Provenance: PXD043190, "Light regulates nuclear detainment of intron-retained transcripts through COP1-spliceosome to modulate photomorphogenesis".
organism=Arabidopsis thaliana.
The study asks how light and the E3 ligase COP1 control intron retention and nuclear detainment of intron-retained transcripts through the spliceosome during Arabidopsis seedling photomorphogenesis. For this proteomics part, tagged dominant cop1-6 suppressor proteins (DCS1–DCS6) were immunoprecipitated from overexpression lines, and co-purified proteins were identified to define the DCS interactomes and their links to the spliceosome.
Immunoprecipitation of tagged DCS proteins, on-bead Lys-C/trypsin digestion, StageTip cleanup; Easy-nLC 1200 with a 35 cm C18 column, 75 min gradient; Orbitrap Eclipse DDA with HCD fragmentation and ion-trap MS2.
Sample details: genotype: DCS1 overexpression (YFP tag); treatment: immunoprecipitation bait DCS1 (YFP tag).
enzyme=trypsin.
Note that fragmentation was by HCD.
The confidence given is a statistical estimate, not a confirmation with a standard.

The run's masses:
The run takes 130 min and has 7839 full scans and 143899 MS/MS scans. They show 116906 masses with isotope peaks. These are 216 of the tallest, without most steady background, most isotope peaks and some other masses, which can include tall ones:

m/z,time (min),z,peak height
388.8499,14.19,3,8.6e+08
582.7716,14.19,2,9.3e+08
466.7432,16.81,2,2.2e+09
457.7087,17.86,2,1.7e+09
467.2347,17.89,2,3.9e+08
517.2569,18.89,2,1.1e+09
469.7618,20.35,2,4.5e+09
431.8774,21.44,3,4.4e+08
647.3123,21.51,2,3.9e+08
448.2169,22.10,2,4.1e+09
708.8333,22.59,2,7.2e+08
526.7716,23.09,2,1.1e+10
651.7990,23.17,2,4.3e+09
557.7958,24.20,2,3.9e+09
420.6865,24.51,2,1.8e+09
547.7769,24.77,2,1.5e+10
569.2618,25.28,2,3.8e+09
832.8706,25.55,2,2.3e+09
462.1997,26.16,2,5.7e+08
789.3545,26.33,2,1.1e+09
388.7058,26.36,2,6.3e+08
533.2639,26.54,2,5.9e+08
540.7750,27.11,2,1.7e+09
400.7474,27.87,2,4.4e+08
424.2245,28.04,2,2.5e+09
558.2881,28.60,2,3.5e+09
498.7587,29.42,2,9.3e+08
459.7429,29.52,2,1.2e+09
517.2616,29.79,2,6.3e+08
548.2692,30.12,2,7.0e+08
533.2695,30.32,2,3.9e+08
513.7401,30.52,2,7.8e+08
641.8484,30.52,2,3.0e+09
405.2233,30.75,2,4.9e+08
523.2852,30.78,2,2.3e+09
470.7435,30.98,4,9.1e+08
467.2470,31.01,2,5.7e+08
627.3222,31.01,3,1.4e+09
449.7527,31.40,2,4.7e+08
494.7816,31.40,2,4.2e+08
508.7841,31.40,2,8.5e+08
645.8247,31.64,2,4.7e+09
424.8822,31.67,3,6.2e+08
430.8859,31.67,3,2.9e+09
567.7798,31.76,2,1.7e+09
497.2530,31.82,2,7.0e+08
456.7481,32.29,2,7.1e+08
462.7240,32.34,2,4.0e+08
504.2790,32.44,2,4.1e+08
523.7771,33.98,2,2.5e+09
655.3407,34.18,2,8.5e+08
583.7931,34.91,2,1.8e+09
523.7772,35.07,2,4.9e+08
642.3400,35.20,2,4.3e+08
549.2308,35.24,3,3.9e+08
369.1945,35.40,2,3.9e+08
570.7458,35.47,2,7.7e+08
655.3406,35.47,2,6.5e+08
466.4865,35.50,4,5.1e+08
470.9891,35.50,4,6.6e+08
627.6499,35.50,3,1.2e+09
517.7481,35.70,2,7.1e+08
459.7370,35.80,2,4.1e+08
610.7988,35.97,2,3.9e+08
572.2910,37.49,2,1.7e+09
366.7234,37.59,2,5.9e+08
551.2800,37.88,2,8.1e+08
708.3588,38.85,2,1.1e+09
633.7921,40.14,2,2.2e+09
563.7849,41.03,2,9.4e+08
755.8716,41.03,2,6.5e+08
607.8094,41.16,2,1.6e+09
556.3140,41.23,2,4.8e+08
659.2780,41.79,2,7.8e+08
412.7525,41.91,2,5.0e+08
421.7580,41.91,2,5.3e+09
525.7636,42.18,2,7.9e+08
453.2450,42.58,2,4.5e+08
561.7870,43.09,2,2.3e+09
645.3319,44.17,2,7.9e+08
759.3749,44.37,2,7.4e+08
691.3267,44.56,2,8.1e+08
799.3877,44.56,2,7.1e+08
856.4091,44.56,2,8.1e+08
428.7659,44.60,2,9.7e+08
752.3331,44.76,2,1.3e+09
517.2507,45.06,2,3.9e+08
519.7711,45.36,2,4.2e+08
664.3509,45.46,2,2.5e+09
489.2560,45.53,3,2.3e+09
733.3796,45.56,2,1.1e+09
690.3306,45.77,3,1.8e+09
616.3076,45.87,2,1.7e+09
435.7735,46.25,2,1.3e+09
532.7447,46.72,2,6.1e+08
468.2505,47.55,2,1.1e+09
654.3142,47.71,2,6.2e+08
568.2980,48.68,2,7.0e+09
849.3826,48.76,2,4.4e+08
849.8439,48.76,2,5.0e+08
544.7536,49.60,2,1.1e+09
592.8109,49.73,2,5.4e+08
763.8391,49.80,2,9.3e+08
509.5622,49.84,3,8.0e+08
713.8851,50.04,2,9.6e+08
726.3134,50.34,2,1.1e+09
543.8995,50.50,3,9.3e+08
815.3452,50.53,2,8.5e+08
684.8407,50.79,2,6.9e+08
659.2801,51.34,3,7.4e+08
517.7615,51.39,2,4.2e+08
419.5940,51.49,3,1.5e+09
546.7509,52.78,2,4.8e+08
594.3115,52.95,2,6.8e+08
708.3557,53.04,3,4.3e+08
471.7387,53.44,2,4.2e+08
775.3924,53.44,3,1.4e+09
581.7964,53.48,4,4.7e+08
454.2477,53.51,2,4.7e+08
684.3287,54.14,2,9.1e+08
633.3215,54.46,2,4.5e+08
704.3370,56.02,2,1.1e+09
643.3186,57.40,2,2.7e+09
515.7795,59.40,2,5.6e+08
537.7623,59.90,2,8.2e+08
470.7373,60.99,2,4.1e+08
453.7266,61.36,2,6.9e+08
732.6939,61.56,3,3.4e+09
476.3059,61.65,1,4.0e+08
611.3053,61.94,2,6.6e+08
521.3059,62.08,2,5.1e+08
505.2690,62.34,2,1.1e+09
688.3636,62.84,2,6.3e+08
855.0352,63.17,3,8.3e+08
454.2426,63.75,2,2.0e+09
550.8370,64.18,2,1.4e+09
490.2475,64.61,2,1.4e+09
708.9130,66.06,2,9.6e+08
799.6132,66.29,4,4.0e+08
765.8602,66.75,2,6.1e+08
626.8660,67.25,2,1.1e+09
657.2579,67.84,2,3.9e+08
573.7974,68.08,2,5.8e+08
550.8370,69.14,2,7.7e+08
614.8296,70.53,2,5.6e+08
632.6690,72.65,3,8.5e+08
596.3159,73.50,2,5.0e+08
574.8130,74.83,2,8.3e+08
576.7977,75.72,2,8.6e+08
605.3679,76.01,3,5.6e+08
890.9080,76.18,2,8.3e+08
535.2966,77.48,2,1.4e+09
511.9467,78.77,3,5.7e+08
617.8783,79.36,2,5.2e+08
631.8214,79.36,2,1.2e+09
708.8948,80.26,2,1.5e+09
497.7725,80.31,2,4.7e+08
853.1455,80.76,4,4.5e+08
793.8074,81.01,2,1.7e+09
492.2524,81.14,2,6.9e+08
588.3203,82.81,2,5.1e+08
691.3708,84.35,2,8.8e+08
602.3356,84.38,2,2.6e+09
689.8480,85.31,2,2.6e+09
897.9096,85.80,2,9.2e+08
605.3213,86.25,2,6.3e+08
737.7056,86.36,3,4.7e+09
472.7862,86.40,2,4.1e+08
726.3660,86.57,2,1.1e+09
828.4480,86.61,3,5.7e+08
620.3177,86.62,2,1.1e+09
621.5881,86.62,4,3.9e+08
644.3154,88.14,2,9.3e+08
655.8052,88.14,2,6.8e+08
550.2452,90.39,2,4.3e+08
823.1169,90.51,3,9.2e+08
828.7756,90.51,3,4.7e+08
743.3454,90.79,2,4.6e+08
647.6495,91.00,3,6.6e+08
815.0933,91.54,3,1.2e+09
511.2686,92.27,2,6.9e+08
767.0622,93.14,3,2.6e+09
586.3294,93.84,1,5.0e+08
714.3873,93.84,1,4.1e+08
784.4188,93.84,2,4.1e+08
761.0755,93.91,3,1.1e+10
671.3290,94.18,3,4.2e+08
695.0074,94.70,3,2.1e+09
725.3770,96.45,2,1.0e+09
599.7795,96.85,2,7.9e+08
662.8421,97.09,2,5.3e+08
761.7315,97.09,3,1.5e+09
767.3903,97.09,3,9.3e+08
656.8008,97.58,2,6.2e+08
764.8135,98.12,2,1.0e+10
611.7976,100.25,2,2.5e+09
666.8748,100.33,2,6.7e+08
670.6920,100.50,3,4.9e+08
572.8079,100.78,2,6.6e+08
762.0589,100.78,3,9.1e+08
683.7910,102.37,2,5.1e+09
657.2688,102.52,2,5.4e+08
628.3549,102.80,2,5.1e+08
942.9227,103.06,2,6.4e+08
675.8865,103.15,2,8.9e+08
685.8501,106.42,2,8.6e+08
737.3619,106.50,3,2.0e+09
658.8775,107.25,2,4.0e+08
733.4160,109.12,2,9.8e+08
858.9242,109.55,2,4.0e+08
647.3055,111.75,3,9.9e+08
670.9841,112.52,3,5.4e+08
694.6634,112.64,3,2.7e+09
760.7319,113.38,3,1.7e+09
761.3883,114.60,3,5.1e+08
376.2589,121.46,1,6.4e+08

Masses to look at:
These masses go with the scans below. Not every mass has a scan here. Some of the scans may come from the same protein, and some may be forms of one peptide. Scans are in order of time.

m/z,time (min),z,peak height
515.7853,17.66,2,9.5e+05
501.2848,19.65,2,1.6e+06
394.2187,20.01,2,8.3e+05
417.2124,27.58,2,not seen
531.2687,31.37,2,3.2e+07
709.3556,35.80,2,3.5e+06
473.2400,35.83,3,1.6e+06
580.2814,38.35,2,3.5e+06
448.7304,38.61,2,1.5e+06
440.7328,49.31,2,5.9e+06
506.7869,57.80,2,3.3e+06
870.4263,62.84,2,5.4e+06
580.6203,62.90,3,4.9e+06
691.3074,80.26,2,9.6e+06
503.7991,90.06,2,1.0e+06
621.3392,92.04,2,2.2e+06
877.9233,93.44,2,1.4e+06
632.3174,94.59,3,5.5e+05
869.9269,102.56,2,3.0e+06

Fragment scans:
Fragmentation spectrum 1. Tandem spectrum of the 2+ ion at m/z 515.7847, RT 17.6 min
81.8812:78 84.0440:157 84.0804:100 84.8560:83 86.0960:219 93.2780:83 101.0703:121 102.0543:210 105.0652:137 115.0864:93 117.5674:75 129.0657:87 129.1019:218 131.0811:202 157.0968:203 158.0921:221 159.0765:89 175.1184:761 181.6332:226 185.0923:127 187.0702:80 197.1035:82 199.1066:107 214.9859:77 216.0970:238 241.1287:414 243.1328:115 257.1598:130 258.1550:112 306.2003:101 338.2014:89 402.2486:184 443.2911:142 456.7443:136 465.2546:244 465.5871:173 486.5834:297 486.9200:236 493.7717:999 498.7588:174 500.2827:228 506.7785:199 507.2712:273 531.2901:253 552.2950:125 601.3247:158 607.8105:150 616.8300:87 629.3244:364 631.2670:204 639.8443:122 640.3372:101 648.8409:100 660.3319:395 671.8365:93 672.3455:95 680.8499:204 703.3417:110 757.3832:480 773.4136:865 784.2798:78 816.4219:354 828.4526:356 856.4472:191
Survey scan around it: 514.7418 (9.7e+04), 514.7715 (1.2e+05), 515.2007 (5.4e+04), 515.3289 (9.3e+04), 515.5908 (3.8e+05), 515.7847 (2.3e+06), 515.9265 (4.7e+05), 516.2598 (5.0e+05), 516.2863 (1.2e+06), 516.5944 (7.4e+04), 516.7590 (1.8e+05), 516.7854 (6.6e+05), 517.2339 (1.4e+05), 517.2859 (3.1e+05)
Marked peaks:
y1	175.1184
y3	402.2486
y4	531.2901
y5	660.3319
y6	773.4136
y7^2	465.2546
b2	258.1550
b4	500.2827
b5	629.3244
b6	757.3832
b7	856.4472
y1-NH3	158.0921
y2-NH3	257.1598
y7-NH3^2	456.7443
b2-NH3	241.1287
a7	828.4526
precursor-H2O^2	506.7785
precursor-NH3^2	507.2712
internal LE	243.1328
E-H2O immonium	84.0440
L/I immonium	86.0960
Q immonium	101.0703
E immonium	102.0543
Best candidate: TRLEEQVR
Probability correct: 0.99
Close rivals: none
Protein: Lysine--tRNA ligase, chloroplastic/mitochondrial (OVA5, Q9LJE2)

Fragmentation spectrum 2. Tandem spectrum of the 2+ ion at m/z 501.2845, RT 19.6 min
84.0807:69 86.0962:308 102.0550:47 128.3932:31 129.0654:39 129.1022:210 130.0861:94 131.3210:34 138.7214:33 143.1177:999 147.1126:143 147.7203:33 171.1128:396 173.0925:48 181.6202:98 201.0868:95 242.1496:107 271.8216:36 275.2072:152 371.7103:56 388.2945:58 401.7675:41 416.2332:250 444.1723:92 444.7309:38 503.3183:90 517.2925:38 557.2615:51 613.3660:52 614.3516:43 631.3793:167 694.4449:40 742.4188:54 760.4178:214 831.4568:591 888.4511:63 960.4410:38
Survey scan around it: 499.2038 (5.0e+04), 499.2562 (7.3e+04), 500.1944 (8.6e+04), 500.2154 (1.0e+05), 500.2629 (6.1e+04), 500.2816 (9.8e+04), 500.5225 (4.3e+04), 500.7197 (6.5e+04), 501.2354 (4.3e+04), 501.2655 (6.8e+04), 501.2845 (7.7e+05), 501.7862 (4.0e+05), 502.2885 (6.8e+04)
Marked peaks:
y1	147.1126
y2	275.2072
y3	388.2945
y4	503.3183
y5	631.3793
y6	760.4178
y7	831.4568
y7^2	416.2332
b2	171.1128
b3	242.1496
y1-H2O	129.1022
y1-NH3	130.0861
y5-H2O	613.3660
y5-NH3	614.3516
y6-H2O^2	371.7103
a2	143.1177
internal AE-CO	173.0925
internal AE	201.0868
internal AEQD	444.1723
K-NH3 immonium	84.0807
L/I immonium	86.0962
E immonium	102.0550
Best candidate: GLAEQDLKK
Probability correct: 0.99
Close rivals: none
Protein: protein-synthesizing GTPase (At1g04170, A0A384KBB6)

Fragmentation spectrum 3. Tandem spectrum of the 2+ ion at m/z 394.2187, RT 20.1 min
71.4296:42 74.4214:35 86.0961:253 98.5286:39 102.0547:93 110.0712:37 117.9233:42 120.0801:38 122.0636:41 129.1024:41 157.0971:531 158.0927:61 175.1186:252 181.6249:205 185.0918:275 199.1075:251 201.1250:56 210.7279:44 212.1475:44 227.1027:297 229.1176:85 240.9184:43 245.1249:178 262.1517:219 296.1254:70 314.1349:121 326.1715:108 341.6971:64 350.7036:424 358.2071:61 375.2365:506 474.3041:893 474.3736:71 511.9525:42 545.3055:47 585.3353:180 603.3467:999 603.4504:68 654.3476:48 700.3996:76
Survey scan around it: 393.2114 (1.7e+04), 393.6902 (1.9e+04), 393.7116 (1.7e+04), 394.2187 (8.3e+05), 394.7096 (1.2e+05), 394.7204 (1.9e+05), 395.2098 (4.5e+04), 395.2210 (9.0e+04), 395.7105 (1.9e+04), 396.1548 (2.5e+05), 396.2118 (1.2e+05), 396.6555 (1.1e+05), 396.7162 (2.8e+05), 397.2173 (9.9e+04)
Marked peaks:
y1	175.1186
y2	262.1517
y3	375.2365
y4	474.3041
y5	603.3467
y6	700.3996
y6^2	350.7036
b2	185.0918
b3	314.1349
y1-NH3	158.0927
y2-NH3	245.1249
y3-NH3	358.2071
y5-H2O	585.3353
y6-H2O^2	341.6971
b3-H2O	296.1254
a2	157.0971
internal PE-CO	199.1075
internal IS	201.1250
internal PE	227.1027
internal EV	229.1176
internal PEV	326.1715
L/I immonium	86.0961
E immonium	102.0547
Best candidate: SPEVISR
Probability correct: 0.99
Close rivals: none
Protein: protein-synthesizing GTPase (At1g04170, A0A384KBB6)

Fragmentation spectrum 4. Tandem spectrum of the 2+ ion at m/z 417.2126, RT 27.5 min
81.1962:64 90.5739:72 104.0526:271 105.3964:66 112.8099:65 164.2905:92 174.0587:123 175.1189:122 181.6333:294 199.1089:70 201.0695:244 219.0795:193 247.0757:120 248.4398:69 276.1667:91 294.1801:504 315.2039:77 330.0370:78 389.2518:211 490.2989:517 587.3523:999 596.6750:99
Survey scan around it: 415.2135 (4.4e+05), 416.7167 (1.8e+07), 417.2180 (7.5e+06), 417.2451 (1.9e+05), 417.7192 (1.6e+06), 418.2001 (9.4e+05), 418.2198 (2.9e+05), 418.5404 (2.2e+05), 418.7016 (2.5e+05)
Marked peaks:
y1	175.1189
y2	276.1667
y3	389.2518
y4	490.2989
y5	587.3523
y5^2	294.1801
b2	247.0757
a2	219.0795
internal PT	199.1089
M immonium	104.0526
Best candidate: MDPTLTR
Probability correct: 0.99
Close rivals: none
Protein: protein-synthesizing GTPase (At1g04170, A0A384KBB6)

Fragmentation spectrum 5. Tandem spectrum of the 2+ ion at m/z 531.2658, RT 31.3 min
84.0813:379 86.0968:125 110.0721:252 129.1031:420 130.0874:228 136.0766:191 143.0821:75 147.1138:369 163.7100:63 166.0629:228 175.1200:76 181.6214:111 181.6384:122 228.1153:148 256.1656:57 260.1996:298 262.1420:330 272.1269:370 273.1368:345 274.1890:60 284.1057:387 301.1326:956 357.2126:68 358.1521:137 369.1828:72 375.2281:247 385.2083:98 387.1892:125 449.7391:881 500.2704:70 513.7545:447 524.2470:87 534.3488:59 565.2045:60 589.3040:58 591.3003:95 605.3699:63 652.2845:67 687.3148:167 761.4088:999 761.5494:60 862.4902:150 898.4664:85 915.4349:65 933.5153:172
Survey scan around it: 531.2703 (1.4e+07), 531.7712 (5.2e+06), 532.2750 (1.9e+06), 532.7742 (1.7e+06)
Marked peaks:
y1	147.1138
y2	262.1420
y3	375.2281
y5	591.3003
y7	761.4088
y8	898.4664
y8^2	449.7391
b2	301.1326
b3	358.1521
b6	687.3148
b8	915.4349
y1-H2O	129.1031
y1-NH3	130.0874
y3-H2O	357.2126
a2	273.1368
internal GLTD	387.1892
K-NH3 immonium	84.0813
L/I immonium	86.0968
H immonium	110.0721
Y immonium	136.0766
Best candidate: YHGLTDIDK
Probability correct: 0.99
Close rivals: none
Protein: Lysine--tRNA ligase, chloroplastic/mitochondrial (OVA5, Q9LJE2)

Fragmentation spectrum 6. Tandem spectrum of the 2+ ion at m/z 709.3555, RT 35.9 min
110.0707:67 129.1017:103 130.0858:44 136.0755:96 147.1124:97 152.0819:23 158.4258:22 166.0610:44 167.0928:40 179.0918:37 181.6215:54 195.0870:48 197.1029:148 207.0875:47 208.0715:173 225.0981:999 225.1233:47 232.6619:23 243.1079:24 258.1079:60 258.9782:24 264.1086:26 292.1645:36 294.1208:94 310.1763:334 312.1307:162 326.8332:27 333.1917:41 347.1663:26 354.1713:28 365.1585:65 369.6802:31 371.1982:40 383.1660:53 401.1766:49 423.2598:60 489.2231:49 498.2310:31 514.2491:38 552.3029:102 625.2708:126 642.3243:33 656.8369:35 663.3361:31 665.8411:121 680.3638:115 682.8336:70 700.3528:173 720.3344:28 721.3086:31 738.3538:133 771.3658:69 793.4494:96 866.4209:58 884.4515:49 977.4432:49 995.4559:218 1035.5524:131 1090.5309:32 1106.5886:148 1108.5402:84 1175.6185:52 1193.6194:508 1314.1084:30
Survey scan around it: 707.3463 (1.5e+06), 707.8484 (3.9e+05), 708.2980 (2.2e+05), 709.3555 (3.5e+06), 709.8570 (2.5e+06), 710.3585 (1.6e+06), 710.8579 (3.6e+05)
Marked peaks:
y1	147.1124
y2	310.1763
y3	423.2598
y4	552.3029
y5	680.3638
y6	793.4494
y8	1035.5524
y9	1106.5886
y10	1193.6194
y11^2	665.8411
b2	225.0981
b3	312.1307
b4	383.1660
b6	625.2708
b7	738.3538
b7^2	369.6802
b8	866.4209
b9	995.4559
b9^2	498.2310
b10	1108.5402
y1-H2O	129.1017
y1-NH3	130.0858
y2-H2O	292.1645
y5-NH3	663.3361
y10-H2O	1175.6185
y11-H2O^2	656.8369
b2-H2O	207.0875
b3-H2O	294.1208
b4-H2O	365.1585
b9-H2O	977.4432
b9-H2O^2	489.2231
b10-H2O	1090.5309
a2	197.1029
precursor-H2O^2	700.3528
internal NQ	243.1079
internal QE	258.1079
internal SANQ	401.1766
H immonium	110.0707
Y immonium	136.0755
Best candidate: SHSANQLQEIYK
Probability correct: 0.99
Close rivals: none
Protein: Lysine--tRNA ligase, chloroplastic/mitochondrial (OVA5, Q9LJE2)

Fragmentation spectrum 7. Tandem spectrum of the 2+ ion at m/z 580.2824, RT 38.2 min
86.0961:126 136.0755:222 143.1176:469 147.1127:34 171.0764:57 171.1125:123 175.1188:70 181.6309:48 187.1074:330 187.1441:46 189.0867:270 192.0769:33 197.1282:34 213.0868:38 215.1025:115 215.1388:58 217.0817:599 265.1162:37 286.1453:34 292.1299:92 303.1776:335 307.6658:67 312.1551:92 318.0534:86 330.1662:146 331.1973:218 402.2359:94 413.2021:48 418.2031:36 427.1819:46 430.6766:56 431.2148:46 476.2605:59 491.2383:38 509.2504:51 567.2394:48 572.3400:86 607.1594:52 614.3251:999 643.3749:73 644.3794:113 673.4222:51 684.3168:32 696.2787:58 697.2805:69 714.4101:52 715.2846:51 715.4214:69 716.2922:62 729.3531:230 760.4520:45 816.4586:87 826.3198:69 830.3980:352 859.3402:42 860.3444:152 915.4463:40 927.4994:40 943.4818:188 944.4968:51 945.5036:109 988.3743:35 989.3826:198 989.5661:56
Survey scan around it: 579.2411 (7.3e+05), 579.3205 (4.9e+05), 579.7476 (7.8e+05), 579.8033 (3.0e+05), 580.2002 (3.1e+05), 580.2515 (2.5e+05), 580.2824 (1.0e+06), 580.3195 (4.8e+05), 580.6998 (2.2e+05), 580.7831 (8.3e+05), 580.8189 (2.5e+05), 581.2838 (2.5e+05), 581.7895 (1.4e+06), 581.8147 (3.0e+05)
Marked peaks:
y1	175.1188
y2	303.1776
y3	418.2031
y5	614.3251
y5^2	307.6658
y6	729.3531
y7	830.3980
y8	943.4818
b2	217.0817
b3	330.1662
b4	431.2148
b3-H2O	312.1551
b4-H2O	413.2021
a2	189.0867
internal VD-CO	187.1074
internal LT-CO	187.1441
internal PV	197.1282
internal DP	213.0868
internal VD	215.1025
internal LT	215.1388
internal DPVD	427.1819
L/I immonium	86.0961
Best candidate: SELTDPVDQR
Probability correct: 0.99
Close rivals: none
Protein: Lysine--tRNA ligase, chloroplastic/mitochondrial (OVA5, Q9LJE2)

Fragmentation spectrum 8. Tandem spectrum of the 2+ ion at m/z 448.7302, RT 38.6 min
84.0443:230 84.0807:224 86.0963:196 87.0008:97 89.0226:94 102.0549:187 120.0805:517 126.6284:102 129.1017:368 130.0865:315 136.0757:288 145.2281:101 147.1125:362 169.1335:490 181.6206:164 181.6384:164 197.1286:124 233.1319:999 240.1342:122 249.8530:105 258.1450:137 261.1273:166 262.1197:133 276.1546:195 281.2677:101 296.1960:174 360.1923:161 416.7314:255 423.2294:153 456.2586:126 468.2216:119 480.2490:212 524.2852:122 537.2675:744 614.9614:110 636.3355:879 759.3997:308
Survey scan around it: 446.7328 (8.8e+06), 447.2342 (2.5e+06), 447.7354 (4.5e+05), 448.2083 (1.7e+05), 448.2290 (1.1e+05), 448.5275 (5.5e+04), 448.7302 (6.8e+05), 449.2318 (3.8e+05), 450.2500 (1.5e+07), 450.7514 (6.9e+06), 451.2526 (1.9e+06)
Marked peaks:
y1	147.1125
y2	276.1546
y3	423.2294
y4	480.2490
y5	537.2675
y6	636.3355
b2	261.1273
b3	360.1923
y1-H2O	129.1017
y1-NH3	130.0865
y2-H2O	258.1450
b2-CH4SO	197.1286
b3-CH4SO	296.1960
a2	233.1319
precursor-CH4SO^2	416.7314
internal GGF	262.1197
E-H2O immonium	84.0443
K-NH3 immonium	84.0807
L/I immonium	86.0963
E immonium	102.0549
F immonium	120.0805
Best candidate: M(+15.99)LVGGFEK
Probability correct: 0.99
Close rivals: none
Protein: Lysine--tRNA ligase, chloroplastic/mitochondrial (OVA5, Q9LJE2)

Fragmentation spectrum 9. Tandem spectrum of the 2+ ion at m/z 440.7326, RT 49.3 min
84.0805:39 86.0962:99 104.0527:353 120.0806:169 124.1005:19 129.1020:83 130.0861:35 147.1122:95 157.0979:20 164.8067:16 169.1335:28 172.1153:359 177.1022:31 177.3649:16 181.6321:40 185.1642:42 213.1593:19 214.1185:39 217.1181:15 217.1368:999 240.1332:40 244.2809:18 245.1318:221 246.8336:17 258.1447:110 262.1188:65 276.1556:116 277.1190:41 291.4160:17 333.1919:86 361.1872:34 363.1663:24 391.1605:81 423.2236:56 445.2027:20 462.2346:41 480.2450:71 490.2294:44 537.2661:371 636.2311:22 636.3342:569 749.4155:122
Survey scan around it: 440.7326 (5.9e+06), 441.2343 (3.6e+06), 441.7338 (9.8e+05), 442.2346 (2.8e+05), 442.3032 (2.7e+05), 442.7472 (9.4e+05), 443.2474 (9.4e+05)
Compared with scan 8, the neutral mass is about 16.00 Da lighter. The peaks in common include that scan's y1, y2, y3, y4, y5 and y6. Moved by the same mass: scan 8's b2 to 245.1318.
Marked peaks:
y1	147.1122
y2	276.1556
y3	423.2236
y4	480.2450
y5	537.2661
y6	636.3342
y7	749.4155
b2	245.1318
y1-H2O	129.1020
y1-NH3	130.0861
y2-H2O	258.1447
y4-H2O	462.2346
a2	217.1368
internal VG	157.0979
internal LV-CO	185.1642
internal LV	213.1593
internal VGG	214.1185
internal GGF	262.1188
internal FE	277.1190
internal VGGF	361.1872
internal GGFE	391.1605
K-NH3 immonium	84.0805
L/I immonium	86.0962
M immonium	104.0527
F immonium	120.0806
Best candidate: MLVGGFEK
Probability correct: 0.99
Close rivals: none
Protein: Lysine--tRNA ligase, chloroplastic/mitochondrial (OVA5, Q9LJE2)

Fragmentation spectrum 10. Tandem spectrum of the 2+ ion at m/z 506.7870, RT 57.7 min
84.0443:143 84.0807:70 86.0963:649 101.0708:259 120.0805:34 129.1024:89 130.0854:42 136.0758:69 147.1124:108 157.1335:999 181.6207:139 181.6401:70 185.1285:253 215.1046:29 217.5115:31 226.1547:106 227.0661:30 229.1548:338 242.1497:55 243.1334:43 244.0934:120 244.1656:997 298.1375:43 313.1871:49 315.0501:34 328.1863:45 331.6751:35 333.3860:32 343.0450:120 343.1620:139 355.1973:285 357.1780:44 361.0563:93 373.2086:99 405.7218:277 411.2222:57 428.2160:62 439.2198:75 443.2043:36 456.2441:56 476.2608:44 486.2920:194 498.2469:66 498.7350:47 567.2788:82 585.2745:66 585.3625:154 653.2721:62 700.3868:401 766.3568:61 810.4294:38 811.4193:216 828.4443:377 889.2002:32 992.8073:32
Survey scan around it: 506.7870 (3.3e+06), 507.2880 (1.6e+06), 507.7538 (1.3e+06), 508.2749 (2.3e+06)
Marked peaks:
y1	147.1124
y2	244.1656
y3	373.2086
y4	486.2920
y5	585.3625
y6	700.3868
y7	828.4443
b2	185.1285
b3	313.1871
b4	428.2160
y1-H2O	129.1024
y1-NH3	130.0854
y2-H2O	226.1547
y3-H2O	355.1973
y7-H2O	810.4294
y7-NH3	811.4193
y7-H2O^2	405.7218
a2	157.1335
internal DV	215.1046
internal LQ	242.1497
internal LE	243.1334
internal QD	244.0934
internal DVL	328.1863
internal QDV	343.1620
internal LQD	357.1780
internal LQDV	456.2441
E-H2O immonium	84.0443
K-NH3 immonium	84.0807
L/I immonium	86.0963
Q immonium	101.0708
Best candidate: ALQDVLEPK
Probability correct: 0.99
Close rivals: none
Protein: Lysine--tRNA ligase, chloroplastic/mitochondrial (OVA5, Q9LJE2)

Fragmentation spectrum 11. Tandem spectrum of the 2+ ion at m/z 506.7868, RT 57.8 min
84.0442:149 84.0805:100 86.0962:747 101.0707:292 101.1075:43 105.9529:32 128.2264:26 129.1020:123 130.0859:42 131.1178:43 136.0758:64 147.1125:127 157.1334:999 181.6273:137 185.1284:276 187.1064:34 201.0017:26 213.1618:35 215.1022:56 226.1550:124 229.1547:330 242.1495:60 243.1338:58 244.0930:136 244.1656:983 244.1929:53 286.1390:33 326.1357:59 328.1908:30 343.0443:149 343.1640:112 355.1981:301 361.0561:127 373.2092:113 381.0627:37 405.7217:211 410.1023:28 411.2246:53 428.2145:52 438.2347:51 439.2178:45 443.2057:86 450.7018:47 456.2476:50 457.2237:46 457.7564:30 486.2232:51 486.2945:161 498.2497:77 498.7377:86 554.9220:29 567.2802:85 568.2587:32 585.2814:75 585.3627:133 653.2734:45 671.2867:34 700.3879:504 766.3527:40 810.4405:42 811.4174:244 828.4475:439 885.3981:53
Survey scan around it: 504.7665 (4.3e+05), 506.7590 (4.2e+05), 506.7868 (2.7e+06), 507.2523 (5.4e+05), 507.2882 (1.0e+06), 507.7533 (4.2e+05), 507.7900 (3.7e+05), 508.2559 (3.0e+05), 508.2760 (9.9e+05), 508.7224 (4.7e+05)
The same precursor as scan 10 and at about the same time. Recurring here: that scan's b4, y1, y2, y3, y4, y5, y6 and y7.
Marked peaks:
y1	147.1125
y2	244.1656
y3	373.2092
y4	486.2945
y5	585.3627
y6	700.3879
y7	828.4475
b2	185.1284
b4	428.2145
y1-H2O	129.1020
y1-NH3	130.0859
y2-H2O	226.1550
y3-H2O	355.1981
y7-H2O	810.4405
y7-NH3	811.4174
y7-H2O^2	405.7217
a2	157.1334
internal DV-CO	187.1064
internal VL	213.1618
internal DV	215.1022
internal LQ	242.1495
internal LE	243.1338
internal QD	244.0930
internal QDV	343.1640
internal LQDV	456.2476
E-H2O immonium	84.0442
K-NH3 immonium	84.0805
L/I immonium	86.0962
Q immonium	101.0707
K immonium	101.1075
Best candidate: ALQDVLEPK
Probability correct: 0.99
Close rivals: none
Protein: Lysine--tRNA ligase, chloroplastic/mitochondrial (OVA5, Q9LJE2)

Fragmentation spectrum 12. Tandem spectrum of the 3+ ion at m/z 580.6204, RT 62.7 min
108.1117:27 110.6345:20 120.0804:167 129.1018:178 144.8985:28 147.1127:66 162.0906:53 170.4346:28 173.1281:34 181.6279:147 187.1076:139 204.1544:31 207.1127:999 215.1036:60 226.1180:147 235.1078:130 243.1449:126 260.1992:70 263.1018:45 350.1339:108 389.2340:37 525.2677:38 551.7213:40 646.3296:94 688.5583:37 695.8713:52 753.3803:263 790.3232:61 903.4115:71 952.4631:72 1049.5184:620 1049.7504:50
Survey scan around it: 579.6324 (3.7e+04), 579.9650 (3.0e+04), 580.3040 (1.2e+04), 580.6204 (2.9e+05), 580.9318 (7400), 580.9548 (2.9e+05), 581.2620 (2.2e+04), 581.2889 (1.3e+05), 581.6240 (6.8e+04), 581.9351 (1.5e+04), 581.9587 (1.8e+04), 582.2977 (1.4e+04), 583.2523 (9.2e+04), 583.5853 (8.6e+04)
Marked peaks:
y1	147.1127
y2	260.1992
y3	389.2340
y8	952.4631
y9	1049.5184
y9^2	525.2677
y11^2	646.3296
y12^2	695.8713
y13^2	753.3803
b2	235.1078
b3	350.1339
y1-H2O	129.1018
a2	207.1127
internal DV-CO	187.1076
internal DV	215.1036
internal NK	243.1449
internal FD	263.1018
F immonium	120.0804
Best candidate: SFDVNKPGYEVDEIK
Probability correct: 0.99
Close rivals: none
Protein: protein-synthesizing GTPase (At1g04170, A0A384KBB6)

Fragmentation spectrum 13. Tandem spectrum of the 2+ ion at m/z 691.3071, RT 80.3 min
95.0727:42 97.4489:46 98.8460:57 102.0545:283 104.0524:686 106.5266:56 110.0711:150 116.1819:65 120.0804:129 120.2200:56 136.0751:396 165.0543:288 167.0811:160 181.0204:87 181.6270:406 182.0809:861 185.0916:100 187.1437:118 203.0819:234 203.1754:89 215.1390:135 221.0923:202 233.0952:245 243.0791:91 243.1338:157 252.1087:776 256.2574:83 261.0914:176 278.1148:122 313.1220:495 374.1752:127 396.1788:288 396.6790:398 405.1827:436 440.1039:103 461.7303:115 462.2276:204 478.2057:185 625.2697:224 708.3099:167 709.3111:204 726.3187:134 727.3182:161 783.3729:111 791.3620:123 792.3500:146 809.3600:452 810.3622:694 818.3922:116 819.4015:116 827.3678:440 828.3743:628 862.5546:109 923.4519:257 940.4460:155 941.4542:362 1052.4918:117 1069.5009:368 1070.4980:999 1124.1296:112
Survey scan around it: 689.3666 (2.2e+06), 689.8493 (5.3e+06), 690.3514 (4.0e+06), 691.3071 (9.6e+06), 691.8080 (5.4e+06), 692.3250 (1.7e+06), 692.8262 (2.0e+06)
Marked peaks:
y1	182.0809
y2	313.1220
b2	252.1087
b4	478.2057
b5	625.2697
b6	726.3187
b7	827.3678
b8	940.4460
b9	1069.5009
b6-H2O	708.3099
b7-H2O	809.3600
b7-H2O^2	405.1827
b8-H2O^2	461.7303
internal TI-CO	187.1437
internal TI	215.1390
internal EM-CO	233.0952
internal EM-H2O	243.0791
internal IE	243.1338
internal EM	261.0914
internal IEM	374.1752
E immonium	102.0545
M immonium	104.0524
H immonium	110.0711
F immonium	120.0804
Y immonium	136.0751
Best candidate: HNPEFTTIEMY
Probability correct: 0.99
Close rivals: none
Protein: Lysine--tRNA ligase, chloroplastic/mitochondrial (OVA5, Q9LJE2)

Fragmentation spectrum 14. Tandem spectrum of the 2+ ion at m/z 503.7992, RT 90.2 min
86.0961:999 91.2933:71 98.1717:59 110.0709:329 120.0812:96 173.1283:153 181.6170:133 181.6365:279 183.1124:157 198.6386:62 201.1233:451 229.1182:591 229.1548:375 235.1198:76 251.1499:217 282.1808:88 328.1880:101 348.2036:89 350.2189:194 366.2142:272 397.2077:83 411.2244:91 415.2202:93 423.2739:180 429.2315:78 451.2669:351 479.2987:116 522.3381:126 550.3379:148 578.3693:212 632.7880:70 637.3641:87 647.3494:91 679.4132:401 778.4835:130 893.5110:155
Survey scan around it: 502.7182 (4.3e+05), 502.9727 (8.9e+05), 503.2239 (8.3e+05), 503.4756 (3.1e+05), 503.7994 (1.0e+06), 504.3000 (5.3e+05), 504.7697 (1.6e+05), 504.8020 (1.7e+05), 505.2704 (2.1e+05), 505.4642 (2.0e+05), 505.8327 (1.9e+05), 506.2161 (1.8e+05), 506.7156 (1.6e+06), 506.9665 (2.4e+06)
Marked peaks:
y2	229.1548
y3	366.2142
y4	479.2987
y5	578.3693
y6	679.4132
y7	778.4835
y8	893.5110
b2	229.1182
b3	328.1880
b4	429.2315
y3-H2O	348.2036
b4-H2O	411.2244
a2	201.1233
internal HP	235.1198
internal LH	251.1499
internal VLH	350.2189
internal DVTV	415.2202
internal TVLH	451.2669
L/I immonium	86.0961
H immonium	110.0709
Best candidate: LDVTVLHPL
Probability correct: 0.99
Close rivals: none
Protein: protein-synthesizing GTPase (At1g04170, A0A384KBB6)

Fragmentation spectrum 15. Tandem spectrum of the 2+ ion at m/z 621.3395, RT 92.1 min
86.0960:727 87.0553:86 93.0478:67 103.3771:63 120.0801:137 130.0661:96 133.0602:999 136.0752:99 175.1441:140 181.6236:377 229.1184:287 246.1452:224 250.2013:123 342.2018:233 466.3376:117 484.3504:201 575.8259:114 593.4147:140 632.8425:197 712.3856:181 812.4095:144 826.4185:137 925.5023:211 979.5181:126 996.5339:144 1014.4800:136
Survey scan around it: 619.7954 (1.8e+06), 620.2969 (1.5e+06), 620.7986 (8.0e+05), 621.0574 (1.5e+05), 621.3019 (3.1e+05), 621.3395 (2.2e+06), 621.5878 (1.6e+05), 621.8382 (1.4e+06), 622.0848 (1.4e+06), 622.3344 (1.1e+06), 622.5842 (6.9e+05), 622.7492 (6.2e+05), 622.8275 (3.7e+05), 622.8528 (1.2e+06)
Marked peaks:
y1	133.0602
y2	246.1452
b2	229.1184
b3	342.2018
b6	712.3856
b7	826.4185
b8	925.5023
b9	996.5339
b9-NH3	979.5181
L/I immonium	86.0960
N immonium	87.0553
Best candidate: IDLIQENVAIN
Probability correct: 0.99
Close rivals: none
Protein: protein-synthesizing GTPase (At1g04170, A0A384KBB6)

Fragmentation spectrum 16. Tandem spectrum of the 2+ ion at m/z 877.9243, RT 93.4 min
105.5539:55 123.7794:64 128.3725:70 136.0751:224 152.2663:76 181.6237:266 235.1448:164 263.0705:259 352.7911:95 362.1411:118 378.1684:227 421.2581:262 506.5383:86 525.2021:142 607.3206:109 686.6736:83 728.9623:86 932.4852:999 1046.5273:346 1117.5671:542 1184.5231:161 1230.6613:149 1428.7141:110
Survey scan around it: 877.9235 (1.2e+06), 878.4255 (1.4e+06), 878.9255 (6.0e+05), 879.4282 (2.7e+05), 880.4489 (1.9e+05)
Marked peaks:
y3	421.2581
y5	607.3206
y8	932.4852
y9	1046.5273
y10	1117.5671
y11	1230.6613
b3	378.1684
b4	525.2021
y13-CH4SO	1428.7141
a2	235.1448
internal DM(+15.99)	263.0705
internal VDM(+15.99)	362.1411
Y immonium	136.0751
Best candidate: YVDM(+15.99)IANPEVADVFR
Probability correct: 0.99
Close rivals: none
Protein: Lysine--tRNA ligase, chloroplastic/mitochondrial (OVA5, Q9LJE2)

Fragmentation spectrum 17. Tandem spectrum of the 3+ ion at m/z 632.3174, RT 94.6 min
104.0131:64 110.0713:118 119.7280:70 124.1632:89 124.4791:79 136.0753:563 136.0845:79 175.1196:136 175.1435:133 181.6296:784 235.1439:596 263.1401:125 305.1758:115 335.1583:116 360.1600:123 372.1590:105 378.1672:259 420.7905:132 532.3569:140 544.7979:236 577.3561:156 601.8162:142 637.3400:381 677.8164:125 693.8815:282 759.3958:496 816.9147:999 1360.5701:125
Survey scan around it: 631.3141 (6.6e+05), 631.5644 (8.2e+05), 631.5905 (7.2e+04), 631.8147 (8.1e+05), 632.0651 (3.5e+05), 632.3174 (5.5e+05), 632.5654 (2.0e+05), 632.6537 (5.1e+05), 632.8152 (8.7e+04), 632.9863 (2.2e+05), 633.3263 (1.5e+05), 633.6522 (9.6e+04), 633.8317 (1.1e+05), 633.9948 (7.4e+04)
Marked peaks:
y1	175.1196
y4	577.3561
y9^2	544.7979
y10^2	601.8162
y11^2	637.3400
y12^2	693.8815
y13^2	759.3958
y14^2	816.9147
b2	263.1401
b3	378.1672
b3-H2O	360.1600
a2	235.1439
Y immonium	136.0753
Best candidate: YVDMIANPEVADVFRR
Probability correct: 0.98
Close rivals: none
Protein: Lysine--tRNA ligase, chloroplastic/mitochondrial (OVA5, Q9LJE2)

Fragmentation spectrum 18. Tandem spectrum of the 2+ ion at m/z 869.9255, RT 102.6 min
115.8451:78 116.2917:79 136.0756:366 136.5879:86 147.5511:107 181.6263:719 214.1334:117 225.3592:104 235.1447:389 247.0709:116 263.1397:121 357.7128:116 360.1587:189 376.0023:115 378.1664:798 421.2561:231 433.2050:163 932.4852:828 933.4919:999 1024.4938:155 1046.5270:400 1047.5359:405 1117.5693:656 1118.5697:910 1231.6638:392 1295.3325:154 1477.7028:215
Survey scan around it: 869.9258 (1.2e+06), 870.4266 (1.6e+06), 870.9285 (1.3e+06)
Compared with scan 16, the neutral mass is about 16.00 Da lighter. Shared peaks include that scan's b3, y3, y8, y9 and y10.
Marked peaks:
y3	421.2561
y8	932.4852
y9	1046.5270
y10	1117.5693
b2	263.1397
b3	378.1664
b3-H2O	360.1587
a2	235.1447
Y immonium	136.0756
y9+i	1047.5359
y10+i	1118.5697
Best candidate: YVDMIANPEVADVFR
Probability correct: 0.90
Close rivals: none
Protein: Lysine--tRNA ligase, chloroplastic/mitochondrial (OVA5, Q9LJE2)

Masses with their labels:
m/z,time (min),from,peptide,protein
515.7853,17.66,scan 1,TRLEEQVR,OVA5
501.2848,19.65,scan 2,GLAEQDLKK,protein-synthesizing GTPase (A0A384KBB6)
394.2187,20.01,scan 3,SPEVISR,protein-synthesizing GTPase (A0A384KBB6)
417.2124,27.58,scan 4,MDPTLTR,protein-synthesizing GTPase (A0A384KBB6)
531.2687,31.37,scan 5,YHGLTDIDK,OVA5
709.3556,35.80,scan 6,SHSANQLQEIYK,OVA5
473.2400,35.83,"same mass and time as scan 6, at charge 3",SHSANQLQEIYK,OVA5
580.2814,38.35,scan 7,SELTDPVDQR,OVA5
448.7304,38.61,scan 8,M(+15.99)LVGGFEK,OVA5
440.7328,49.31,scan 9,MLVGGFEK,OVA5
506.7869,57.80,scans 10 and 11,ALQDVLEPK,OVA5
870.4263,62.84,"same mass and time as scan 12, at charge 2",SFDVNKPGYEVDEIK,protein-synthesizing GTPase (A0A384KBB6)
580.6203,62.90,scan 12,SFDVNKPGYEVDEIK,protein-synthesizing GTPase (A0A384KBB6)
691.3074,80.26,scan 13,HNPEFTTIEMY,OVA5
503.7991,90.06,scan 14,LDVTVLHPL,protein-synthesizing GTPase (A0A384KBB6)
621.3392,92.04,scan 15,IDLIQENVAIN,protein-synthesizing GTPase (A0A384KBB6)
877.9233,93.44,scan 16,YVDM(+15.99)IANPEVADVFR,OVA5
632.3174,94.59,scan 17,YVDMIANPEVADVFRR,OVA5
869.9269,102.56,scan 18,YVDMIANPEVADVFR,OVA5

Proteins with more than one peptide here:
- Scans 1, 5, 6, 7, 8, 9, 10, 11, 13, 16, 17 and 18: 9 peptides of Lysine--tRNA ligase, chloroplastic/mitochondrial (OVA5, Q9LJE2). These scans cover residues 110-121, 225-233, 239-254, 315-322, 339-349, 426-434 and 505-522 of its 602 residues.
- Scans 2, 3, 4, 12, 14 and 15: 6 peptides of protein-synthesizing GTPase (At1g04170, A0A384KBB6). These scans cover residues 6-30, 185-195, 254-268 and 336-342 of its 465 residues.